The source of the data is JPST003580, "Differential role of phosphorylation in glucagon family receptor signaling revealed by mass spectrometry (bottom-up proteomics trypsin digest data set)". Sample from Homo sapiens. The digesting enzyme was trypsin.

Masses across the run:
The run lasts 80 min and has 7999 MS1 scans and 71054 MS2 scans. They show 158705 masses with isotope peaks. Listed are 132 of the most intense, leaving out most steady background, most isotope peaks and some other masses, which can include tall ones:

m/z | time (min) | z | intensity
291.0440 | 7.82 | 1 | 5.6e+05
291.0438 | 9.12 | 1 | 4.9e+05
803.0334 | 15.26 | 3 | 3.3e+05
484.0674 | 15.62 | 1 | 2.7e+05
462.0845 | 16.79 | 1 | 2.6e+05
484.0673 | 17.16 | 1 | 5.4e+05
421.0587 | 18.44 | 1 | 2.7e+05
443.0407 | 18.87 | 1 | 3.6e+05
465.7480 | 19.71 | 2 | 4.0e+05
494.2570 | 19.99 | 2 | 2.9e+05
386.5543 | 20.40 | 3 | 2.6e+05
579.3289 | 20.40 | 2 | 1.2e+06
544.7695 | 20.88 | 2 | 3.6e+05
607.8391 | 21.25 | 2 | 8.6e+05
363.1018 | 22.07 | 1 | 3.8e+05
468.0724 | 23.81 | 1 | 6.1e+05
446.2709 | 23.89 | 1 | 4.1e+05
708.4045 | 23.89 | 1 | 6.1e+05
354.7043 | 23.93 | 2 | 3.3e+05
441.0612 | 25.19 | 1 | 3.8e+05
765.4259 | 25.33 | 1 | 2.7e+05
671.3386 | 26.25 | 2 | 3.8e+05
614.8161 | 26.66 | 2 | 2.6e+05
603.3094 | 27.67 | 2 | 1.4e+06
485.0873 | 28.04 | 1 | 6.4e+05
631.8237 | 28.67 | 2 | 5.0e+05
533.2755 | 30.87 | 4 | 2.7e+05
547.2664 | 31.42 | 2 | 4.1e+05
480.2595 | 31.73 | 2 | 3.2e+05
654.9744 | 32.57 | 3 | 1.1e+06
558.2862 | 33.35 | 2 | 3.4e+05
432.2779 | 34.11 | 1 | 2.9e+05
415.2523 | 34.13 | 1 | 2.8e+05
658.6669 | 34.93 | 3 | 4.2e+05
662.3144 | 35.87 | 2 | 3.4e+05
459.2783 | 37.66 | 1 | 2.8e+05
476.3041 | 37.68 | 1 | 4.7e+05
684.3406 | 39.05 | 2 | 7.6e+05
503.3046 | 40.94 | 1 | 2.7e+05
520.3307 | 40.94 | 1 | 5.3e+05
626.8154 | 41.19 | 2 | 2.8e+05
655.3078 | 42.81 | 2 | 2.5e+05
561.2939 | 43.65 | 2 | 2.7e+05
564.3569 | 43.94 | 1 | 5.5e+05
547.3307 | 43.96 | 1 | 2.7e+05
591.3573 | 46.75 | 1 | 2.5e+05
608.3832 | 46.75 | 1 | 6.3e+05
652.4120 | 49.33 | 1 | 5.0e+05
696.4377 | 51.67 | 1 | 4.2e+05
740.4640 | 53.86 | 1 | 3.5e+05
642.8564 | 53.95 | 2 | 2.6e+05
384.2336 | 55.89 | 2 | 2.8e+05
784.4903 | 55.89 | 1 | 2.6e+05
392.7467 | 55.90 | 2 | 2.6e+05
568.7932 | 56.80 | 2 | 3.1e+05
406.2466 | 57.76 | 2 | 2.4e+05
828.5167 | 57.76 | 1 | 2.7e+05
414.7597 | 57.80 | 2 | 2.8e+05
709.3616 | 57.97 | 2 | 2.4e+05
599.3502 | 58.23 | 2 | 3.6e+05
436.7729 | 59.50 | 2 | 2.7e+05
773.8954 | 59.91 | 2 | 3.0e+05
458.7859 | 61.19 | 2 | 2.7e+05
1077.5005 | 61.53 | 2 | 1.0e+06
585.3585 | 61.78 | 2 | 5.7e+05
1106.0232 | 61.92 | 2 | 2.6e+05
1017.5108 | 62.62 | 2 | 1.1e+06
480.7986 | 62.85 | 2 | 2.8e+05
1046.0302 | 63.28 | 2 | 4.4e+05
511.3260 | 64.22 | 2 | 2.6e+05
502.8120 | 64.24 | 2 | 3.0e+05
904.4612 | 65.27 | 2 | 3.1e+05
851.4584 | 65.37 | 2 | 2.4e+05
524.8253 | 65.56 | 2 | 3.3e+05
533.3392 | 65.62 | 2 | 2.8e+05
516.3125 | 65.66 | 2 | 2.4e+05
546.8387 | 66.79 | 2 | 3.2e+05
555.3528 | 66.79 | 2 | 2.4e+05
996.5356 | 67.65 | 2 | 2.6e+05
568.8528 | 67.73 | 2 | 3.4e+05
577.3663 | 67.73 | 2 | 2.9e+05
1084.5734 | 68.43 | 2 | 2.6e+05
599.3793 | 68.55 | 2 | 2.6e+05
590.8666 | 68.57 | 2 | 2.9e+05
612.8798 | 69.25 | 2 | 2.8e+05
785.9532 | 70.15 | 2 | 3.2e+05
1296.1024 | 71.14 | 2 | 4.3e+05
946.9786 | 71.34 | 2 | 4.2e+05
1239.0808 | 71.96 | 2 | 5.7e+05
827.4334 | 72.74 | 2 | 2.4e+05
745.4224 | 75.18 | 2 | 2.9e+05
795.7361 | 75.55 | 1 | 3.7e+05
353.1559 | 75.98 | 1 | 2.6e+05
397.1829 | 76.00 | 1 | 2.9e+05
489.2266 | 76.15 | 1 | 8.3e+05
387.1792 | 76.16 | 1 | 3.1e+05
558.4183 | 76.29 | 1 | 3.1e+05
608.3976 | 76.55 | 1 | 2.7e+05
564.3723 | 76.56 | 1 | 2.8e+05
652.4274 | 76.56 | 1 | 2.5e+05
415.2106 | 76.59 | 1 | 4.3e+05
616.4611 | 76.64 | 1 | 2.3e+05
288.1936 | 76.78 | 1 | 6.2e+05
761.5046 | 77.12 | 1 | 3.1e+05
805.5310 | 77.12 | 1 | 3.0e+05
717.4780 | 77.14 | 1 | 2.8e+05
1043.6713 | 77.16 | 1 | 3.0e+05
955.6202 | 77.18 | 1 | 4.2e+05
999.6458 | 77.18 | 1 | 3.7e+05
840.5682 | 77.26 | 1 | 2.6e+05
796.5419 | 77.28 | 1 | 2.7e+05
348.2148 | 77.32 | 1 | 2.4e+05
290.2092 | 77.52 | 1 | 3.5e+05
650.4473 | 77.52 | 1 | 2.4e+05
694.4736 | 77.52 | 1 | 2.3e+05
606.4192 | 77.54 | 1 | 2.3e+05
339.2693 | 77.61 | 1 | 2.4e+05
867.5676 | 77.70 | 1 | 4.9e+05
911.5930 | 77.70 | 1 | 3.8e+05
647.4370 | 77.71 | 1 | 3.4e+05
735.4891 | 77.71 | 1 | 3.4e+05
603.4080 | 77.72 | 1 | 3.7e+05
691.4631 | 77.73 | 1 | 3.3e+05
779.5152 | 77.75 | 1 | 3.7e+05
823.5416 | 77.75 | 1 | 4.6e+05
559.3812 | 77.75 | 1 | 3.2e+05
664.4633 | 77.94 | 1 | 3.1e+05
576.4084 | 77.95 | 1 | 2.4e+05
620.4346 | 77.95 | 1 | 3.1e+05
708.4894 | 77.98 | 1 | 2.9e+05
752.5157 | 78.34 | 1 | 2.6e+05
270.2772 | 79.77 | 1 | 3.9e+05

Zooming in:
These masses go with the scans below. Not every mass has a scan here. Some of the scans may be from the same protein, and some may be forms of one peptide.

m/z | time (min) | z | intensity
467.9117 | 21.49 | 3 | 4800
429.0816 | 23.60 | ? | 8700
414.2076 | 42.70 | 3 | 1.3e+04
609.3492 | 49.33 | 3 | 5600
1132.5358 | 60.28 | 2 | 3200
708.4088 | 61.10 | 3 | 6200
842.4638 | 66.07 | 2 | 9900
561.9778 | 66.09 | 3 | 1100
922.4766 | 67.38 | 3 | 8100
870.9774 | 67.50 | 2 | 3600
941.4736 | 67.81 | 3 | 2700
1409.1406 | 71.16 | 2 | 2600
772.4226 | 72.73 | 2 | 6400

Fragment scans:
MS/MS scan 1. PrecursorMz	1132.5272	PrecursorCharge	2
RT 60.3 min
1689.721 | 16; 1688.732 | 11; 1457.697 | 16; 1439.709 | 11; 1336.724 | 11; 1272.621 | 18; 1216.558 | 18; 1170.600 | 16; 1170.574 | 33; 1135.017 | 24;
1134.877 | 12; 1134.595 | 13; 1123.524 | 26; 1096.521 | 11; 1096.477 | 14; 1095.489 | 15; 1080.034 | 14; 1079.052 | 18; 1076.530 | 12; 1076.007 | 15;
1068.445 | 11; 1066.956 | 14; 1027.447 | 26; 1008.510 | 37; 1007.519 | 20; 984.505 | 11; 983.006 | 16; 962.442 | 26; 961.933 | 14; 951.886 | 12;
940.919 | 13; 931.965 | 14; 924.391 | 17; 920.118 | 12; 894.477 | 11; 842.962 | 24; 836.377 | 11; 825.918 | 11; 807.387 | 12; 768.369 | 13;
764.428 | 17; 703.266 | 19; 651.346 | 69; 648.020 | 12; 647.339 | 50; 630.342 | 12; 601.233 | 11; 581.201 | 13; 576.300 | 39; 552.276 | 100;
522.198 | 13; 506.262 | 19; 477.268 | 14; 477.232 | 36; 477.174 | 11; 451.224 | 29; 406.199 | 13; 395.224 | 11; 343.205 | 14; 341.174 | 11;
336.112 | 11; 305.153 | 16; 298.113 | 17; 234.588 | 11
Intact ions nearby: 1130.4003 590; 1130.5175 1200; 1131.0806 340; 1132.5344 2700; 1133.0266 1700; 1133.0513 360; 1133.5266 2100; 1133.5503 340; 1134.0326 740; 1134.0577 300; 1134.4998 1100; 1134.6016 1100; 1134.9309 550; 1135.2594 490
Annotation:
y3 451.224
y4 552.276
y5 651.346
y6 764.428
y8 1007.519
y9 1170.574
y12 1457.697
y14 1688.732
y16 2+ 961.933
b5 576.300
b6 647.339
y14-NH3 2+ 836.377
p-H2O 2+ 1123.524
internal IEY 406.199
internal IEYA 477.232
y16 2+ isotope 962.442
y14 isotope 1689.721
Putative IDs: {"VIEYAAC(+57.02)DATYNEIVTFER": "99%"}
Protein: RNA-binding protein FXR1 (FXR1, P51114)

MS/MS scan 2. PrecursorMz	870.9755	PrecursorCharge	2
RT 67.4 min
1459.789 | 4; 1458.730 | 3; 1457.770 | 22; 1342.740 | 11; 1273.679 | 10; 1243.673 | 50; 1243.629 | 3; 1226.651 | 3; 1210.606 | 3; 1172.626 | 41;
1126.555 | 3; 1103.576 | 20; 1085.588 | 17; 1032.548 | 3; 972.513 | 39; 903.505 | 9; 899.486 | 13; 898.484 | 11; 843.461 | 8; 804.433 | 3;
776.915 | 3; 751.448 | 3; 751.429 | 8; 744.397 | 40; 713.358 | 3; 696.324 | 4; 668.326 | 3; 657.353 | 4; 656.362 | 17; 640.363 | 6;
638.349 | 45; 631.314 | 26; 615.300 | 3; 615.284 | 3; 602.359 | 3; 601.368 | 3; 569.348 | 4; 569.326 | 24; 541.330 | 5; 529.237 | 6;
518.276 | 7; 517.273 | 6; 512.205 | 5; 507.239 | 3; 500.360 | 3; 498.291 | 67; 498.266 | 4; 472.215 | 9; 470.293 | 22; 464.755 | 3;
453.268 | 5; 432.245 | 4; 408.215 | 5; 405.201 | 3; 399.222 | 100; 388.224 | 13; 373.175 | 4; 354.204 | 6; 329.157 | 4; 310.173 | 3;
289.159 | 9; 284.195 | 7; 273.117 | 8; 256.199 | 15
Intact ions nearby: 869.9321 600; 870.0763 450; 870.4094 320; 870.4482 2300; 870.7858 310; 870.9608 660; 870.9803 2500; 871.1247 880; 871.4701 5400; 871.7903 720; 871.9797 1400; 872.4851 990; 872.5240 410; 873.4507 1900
Annotation:
y2 289.159
y3 388.224
y4 517.273
y5 631.314
y6 744.397
y7 843.461
y8 972.513
y9 1085.588
y10 1172.626
y11 1243.673
y12 1342.740
y13 1457.770
b2 284.195
b3 399.222
b4 498.291
b5 569.326
b6 656.362
b8 898.484
y11-NH3 1226.651
y14-H2O 2+ 776.915
b6-H2O 638.349
b7-H2O 751.429
a2 256.199
a4 470.293
a5 541.330
b8 isotope 899.486
Putative IDs: {"(+57.02)-ILDVASLEVLNEVNR": "75%"}
Protein: Stalled ribosome sensor GCN1 (GCN1, Q92616), if the peptide is right

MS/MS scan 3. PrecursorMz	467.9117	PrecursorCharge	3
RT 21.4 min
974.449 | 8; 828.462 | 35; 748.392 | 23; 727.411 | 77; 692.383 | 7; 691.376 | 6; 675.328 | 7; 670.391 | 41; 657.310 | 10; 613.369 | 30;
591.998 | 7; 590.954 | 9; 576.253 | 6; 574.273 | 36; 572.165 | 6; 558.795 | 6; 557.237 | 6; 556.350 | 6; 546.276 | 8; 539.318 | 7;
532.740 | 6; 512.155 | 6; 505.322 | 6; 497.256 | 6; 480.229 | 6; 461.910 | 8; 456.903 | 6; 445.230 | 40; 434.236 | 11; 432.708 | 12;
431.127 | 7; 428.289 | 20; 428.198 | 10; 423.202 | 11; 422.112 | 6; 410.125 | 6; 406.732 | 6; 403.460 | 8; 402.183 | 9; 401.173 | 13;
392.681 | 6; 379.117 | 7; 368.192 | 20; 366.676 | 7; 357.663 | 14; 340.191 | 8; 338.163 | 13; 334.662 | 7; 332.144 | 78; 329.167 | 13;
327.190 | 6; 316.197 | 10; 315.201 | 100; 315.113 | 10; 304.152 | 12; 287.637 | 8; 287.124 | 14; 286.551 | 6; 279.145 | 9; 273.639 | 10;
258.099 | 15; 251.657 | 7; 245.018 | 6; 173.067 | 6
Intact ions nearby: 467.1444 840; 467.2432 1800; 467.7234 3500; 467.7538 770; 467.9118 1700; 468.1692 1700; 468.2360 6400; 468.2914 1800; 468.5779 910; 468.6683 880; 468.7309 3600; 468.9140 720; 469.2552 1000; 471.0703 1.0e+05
Annotation:
y3 315.201
y4 428.289
y5 556.350
y6 613.369
y7 670.391
y8 727.411
y9 828.462
b2 332.144
b3 445.230
b4 574.273
b4 2+ 287.637
b5 675.328
b5 2+ 338.163
b6 2+ 366.676
b9 974.449
y5-NH3 539.318
y7-NH3 2+ 327.190
b5-H2O 657.310
b6-H2O 2+ 357.663
a2 304.152
a4 546.276
p-H2O 3+ 461.910
Putative IDs: {"(+57.02)-HHIETGGGQLPAK": "55%", "HH(+57.02)IETGGGQLPAK": "10%", "H(+57.02)HIETGGGQLPAK": "10%"}
Protein: Stalled ribosome sensor GCN1 (GCN1, Q92616), if the peptide is right

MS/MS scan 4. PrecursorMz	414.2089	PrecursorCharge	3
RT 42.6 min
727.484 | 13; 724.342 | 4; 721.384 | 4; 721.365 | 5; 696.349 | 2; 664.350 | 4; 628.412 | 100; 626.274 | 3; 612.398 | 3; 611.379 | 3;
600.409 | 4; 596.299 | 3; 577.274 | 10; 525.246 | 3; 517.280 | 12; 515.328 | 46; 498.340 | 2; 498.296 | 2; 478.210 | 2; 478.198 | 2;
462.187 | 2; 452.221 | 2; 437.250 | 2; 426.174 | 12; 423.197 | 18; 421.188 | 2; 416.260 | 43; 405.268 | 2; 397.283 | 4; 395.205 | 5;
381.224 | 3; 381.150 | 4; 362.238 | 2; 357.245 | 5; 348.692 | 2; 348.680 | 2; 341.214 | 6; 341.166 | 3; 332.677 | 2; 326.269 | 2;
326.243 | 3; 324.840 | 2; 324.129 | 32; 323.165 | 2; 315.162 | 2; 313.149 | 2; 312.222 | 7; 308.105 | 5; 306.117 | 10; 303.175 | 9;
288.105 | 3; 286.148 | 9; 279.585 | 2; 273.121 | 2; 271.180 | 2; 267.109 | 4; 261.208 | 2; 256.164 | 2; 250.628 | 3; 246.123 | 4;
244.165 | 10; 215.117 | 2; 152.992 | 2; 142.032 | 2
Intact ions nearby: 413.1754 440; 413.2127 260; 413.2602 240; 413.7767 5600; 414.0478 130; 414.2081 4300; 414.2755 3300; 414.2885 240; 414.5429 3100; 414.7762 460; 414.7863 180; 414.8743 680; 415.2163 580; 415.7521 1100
Annotation:
y2 244.165
y3 357.245
y4 517.280
y5 664.350
y5 2+ 332.677
y6 721.365
b3 324.129
b4 423.197
b6 577.274
b7 724.342
y4-NH3 2+ 250.628
b3-H2O 306.117
a4 395.205
a7 696.349
internal FC(+57.02)L 421.188
internal GFC(+57.02)L 478.210
Putative IDs: {"GEHVPGFC(+57.02)LPK": "99%"}
Protein: Stalled ribosome sensor GCN1 (GCN1, Q92616)

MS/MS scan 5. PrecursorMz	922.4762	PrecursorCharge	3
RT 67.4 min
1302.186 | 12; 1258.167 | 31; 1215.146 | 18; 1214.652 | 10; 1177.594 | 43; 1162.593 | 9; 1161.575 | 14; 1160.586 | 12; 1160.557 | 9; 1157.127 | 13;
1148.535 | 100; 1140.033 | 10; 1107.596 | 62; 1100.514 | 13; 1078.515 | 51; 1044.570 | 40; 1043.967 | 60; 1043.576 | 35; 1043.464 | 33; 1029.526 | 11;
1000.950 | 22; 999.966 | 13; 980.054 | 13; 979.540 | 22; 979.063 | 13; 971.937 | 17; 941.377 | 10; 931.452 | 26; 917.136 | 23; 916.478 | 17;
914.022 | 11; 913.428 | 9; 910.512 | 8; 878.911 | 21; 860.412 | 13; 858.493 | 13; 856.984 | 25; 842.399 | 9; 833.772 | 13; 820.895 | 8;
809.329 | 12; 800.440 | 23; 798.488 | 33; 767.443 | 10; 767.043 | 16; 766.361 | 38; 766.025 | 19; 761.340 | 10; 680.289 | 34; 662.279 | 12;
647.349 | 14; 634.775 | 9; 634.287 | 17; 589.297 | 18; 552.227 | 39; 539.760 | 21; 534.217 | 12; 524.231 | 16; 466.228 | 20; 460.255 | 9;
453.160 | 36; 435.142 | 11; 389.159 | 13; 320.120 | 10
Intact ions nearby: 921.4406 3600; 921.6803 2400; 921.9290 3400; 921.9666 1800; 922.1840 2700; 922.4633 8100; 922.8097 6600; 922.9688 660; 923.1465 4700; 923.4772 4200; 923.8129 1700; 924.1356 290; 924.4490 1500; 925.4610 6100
Annotation:
y8 798.488
y16 2+ 800.440
y17 2+ 856.984
y19 2+ 979.063
y20 2+ 1043.576
y21 2+ 1107.596
y22 2+ 1157.127
y23 2+ 1214.652
y24 2+ 1258.167
b4 453.160
b5 552.227
b6 680.289
b7 809.329
b3-H2O 320.120
b5-H2O 534.217
b6-H2O 662.279
b10-H2O 1148.535
a5 524.231
p-H2O 3+ 916.478
y23 2+ isotope 1215.146
Putative IDs: {"YSSDVQEMILSSATADRIPIAVSGVR": "90%"}
Protein: Stalled ribosome sensor GCN1 (GCN1, Q92616)

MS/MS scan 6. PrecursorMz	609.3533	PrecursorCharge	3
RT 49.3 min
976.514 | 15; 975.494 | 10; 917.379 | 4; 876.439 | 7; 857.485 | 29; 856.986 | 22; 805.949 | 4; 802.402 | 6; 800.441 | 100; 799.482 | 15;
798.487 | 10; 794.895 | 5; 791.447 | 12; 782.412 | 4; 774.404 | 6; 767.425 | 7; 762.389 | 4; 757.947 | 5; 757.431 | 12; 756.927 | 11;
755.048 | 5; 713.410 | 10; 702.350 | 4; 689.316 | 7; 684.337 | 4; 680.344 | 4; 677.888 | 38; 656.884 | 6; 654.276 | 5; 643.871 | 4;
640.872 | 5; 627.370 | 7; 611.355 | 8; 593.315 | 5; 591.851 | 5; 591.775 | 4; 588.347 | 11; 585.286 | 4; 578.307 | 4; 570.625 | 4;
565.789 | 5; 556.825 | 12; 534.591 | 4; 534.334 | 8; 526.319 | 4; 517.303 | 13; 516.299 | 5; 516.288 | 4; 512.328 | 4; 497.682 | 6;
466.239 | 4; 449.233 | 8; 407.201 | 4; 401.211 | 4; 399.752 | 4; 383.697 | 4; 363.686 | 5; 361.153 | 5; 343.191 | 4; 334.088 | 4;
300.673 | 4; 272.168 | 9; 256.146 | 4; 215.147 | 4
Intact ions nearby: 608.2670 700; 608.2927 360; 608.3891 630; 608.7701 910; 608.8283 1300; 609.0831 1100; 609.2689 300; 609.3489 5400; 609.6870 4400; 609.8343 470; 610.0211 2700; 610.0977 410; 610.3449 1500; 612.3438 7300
Relative to scan 5, this peptide measures about 939.37 Da lighter. Shared peaks include scan 5's y8, y16 2+ and y17 2+.
Annotation:
y5 517.303
y6 588.347
y8 798.487
y8 2+ 399.752
y10 2+ 534.334
y11 2+ 591.851
y12 2+ 627.370
y13 2+ 677.888
y14 2+ 713.410
y15 2+ 756.927
y16 2+ 800.441
y17 2+ 856.986
y4-NH3 401.211
y16-H2O 2+ 791.447
b12-NH3 2+ 611.355
y15 2+ isotope 757.431
y17 2+ isotope 857.485
Putative IDs: {"ILSSATADRIPIAVSGVR": "99%"}
Protein: Stalled ribosome sensor GCN1 (GCN1, Q92616)

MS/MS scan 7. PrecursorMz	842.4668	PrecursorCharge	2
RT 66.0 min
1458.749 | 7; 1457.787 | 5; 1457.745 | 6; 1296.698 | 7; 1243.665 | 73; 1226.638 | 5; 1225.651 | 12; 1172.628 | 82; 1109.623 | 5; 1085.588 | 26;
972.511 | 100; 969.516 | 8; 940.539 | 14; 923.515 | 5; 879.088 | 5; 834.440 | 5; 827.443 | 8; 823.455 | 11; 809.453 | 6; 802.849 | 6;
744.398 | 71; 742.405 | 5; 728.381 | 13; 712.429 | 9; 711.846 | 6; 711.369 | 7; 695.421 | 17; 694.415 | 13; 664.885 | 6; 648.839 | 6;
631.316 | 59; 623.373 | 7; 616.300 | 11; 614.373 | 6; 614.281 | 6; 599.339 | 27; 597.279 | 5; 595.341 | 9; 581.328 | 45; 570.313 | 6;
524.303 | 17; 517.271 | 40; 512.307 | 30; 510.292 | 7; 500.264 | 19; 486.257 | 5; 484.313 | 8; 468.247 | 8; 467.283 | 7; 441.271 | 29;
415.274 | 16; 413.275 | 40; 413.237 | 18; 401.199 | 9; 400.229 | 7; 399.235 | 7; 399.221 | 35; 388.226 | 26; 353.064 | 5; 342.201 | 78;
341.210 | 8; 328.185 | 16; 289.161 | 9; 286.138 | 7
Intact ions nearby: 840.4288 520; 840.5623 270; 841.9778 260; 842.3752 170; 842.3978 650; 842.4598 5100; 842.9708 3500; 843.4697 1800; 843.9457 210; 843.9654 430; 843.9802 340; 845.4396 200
Annotation:
y2 289.161
y3 388.226
y4 517.271
y5 631.316
y6 744.398
y8 972.511
y9 1085.588
y10 1172.628
y11 1243.665
y13 1457.745
b3 342.201
b4 441.271
b5 512.307
b6 599.339
b7 712.429
b9 940.539
b12 1296.698
y5-NH3 614.281
y7-H2O 2+ 413.237
y11-H2O 1225.651
y11-NH3 1226.638
b6-H2O 581.328
b7-H2O 694.415
b8-H2O 823.455
a4 413.275
a5 484.313
internal DVA 286.138
internal LDV 328.185
internal LDVA 399.221
internal ASLE 401.199
y13 isotope 1458.749
Putative IDs: {"ILDVASLEVLNEVNR": "99%"}
Protein: Stalled ribosome sensor GCN1 (GCN1, Q92616)

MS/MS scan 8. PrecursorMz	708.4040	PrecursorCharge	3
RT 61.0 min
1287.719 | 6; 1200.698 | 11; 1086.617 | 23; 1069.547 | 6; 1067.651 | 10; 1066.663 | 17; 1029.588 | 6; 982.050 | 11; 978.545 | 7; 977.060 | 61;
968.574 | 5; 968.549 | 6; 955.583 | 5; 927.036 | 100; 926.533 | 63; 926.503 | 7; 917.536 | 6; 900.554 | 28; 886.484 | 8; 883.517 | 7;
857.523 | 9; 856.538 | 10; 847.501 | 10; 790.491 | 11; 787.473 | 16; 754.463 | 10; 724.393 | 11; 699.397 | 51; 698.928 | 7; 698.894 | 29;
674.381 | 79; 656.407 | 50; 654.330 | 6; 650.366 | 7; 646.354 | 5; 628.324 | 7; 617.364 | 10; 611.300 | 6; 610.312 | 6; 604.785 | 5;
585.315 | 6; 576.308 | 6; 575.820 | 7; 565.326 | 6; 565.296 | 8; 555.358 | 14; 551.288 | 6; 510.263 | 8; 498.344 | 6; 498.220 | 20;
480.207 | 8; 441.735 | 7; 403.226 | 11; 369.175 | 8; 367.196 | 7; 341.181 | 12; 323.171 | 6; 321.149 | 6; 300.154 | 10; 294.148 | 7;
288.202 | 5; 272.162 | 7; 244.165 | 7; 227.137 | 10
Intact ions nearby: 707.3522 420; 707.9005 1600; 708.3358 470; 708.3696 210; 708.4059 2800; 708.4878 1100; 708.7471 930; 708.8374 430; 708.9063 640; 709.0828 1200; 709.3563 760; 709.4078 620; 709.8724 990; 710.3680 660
Annotation:
y2 288.202
y4 498.344
y5 555.358
y6 656.407
y8 856.538
y9 955.583
y14 2+ 754.463
y16 2+ 847.501
y18 2+ 926.533
y19 2+ 977.060
b2 272.162
b10 1069.547
y18-H2O 2+ 917.536
y19-NH3 2+ 968.549
b3-H2O 341.181
b11-H2O 2+ 575.820
b11-NH3 2+ 576.308
a2 244.165
internal DAL 300.154
y18 2+ isotope 927.036
Putative IDs: {"(+57.02)-LTSADALRPSVVSITGPLIR": "80%"}
Protein: Stalled ribosome sensor GCN1 (GCN1, Q92616), if the peptide is right

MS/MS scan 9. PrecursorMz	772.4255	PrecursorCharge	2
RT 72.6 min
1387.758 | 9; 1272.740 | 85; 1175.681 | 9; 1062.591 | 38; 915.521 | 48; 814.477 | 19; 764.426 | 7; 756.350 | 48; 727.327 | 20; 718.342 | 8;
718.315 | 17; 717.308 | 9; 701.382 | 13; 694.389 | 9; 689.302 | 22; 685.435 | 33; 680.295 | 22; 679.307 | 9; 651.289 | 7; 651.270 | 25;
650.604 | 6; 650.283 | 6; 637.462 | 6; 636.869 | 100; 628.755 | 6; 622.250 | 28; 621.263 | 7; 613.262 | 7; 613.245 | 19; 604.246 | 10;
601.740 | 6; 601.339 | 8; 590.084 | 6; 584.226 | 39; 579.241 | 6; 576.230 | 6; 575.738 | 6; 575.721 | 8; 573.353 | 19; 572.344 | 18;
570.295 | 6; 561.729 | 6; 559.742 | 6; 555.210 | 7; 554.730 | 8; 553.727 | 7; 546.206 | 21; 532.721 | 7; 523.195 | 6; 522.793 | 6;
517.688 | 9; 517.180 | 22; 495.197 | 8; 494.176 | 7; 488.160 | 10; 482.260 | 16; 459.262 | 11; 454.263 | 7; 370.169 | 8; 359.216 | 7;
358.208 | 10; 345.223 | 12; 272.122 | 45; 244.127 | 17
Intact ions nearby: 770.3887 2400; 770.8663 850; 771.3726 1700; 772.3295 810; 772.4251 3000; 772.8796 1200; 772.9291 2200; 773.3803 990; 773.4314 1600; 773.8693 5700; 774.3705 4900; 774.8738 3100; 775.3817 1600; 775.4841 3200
Annotation:
y3 345.223
y4 459.262
y5 572.344
y6 685.435
y7 814.477
y8 915.521
y9 1062.591
y10 1175.681
y11 1272.740
y11 2+ 636.869
y12 1387.758
y12 2+ 694.389
b2 272.122
b4 482.260
y9-H2O 2+ 522.793
a2 244.127
a4 454.263
internal PLFTEL 701.382
Putative IDs: {"(+57.02)-VDPLFTELLNGIR": "85%"}
Protein: Stalled ribosome sensor GCN1 (GCN1, Q92616)

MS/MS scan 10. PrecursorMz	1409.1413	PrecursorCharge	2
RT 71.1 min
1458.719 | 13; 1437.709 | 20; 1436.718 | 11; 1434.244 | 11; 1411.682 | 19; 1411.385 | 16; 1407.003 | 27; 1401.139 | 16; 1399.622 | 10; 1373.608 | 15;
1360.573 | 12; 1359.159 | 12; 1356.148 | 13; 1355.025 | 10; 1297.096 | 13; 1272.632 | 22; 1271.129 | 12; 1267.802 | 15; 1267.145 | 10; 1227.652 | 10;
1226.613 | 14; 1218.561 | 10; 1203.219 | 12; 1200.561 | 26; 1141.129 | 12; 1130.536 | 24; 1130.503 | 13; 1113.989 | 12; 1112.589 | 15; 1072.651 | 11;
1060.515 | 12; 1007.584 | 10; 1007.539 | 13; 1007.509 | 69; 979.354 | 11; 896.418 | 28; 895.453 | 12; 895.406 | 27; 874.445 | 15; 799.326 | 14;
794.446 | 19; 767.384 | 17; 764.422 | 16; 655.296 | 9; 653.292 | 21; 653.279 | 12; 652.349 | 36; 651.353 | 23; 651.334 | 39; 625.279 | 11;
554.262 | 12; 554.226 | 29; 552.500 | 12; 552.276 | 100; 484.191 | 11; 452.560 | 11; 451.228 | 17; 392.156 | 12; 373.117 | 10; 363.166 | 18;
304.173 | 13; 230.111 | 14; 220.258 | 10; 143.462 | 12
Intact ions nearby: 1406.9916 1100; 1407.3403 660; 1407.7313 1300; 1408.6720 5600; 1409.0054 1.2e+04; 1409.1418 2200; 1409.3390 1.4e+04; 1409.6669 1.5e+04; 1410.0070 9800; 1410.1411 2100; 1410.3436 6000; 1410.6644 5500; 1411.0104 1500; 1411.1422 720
Annotation:
y3 451.228
y4 552.276
y5 651.353
y6 764.422
y8 1007.509
b4 554.226
b5 653.292
b7 895.406
b10 1200.561
b11 1360.573
a3 363.166
Putative IDs: {"(+57.02)-GEFYVIEYAAC(+57.02)DATYNEIVTFER": "35%"}
Protein: RNA-binding protein FXR1 (FXR1, P51114), if the peptide is right

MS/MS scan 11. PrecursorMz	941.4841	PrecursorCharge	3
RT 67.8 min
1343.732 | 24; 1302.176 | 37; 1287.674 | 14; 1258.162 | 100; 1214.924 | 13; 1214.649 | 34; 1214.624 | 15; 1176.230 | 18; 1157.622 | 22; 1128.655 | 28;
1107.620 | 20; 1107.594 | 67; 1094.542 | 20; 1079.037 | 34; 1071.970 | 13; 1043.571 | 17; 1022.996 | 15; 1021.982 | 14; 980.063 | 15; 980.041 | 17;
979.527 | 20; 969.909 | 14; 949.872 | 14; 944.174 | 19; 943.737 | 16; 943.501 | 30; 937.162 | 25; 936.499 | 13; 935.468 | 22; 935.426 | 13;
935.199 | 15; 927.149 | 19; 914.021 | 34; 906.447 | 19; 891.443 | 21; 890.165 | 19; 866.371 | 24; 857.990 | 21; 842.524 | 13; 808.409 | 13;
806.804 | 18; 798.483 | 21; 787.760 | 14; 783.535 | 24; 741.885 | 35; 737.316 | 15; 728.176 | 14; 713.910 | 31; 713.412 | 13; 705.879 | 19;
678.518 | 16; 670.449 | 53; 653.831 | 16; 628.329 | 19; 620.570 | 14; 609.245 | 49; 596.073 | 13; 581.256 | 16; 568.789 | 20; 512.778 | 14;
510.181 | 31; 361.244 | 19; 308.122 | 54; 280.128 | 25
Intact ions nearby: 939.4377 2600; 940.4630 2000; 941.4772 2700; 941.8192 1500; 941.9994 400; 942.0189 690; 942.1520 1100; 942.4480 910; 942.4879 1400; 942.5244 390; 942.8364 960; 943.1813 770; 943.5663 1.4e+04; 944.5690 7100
Annotation:
y8 798.483
y14 2+ 713.412
y20 2+ 1043.571
y21 2+ 1107.594
y23 2+ 1214.649
y24 2+ 1258.162
b2 308.122
b4 510.181
b5 609.245
b6 737.316
a2 280.128
a5 581.256
p-H2O 3+ 935.468
Putative IDs: {"(+57.02)-YSSDVQEMILSSATADRIPIAVSGVR": "35%"}
Protein: Stalled ribosome sensor GCN1 (GCN1, Q92616), if the peptide is right

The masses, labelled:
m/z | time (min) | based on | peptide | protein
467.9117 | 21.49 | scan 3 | (+57.02)-HHIETGGGQLPAK (uncertain) | GCN1, if the peptide is right
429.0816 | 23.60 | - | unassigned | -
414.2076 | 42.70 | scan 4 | GEHVPGFC(+57.02)LPK | GCN1
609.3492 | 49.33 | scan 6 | ILSSATADRIPIAVSGVR | GCN1
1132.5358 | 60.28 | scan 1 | VIEYAAC(+57.02)DATYNEIVTFER | FXR1
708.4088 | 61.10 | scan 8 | (+57.02)-LTSADALRPSVVSITGPLIR (uncertain) | GCN1, if the peptide is right
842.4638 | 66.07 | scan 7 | ILDVASLEVLNEVNR | GCN1
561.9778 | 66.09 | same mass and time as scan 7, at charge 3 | ILDVASLEVLNEVNR | GCN1
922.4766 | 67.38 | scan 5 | YSSDVQEMILSSATADRIPIAVSGVR | GCN1
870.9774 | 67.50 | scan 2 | (+57.02)-ILDVASLEVLNEVNR (uncertain) | GCN1, if the peptide is right
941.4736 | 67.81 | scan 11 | (+57.02)-YSSDVQEMILSSATADRIPIAVSGVR (only a guess) | GCN1, if the peptide is right
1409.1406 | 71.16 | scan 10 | (+57.02)-GEFYVIEYAAC(+57.02)DATYNEIVTFER (only a guess) | FXR1, if the peptide is right
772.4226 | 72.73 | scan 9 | (+57.02)-VDPLFTELLNGIR | GCN1

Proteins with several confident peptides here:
- Scans 4, 5, 6, 7 and 9: 5 peptides of Stalled ribosome sensor GCN1 (GCN1, Q92616). These scans cover residues 2248-2258, 2381-2393, 2505-2530 and 2635-2649 of its 2671 residues. Scans 2, 3, 8 and 11 may belong here too.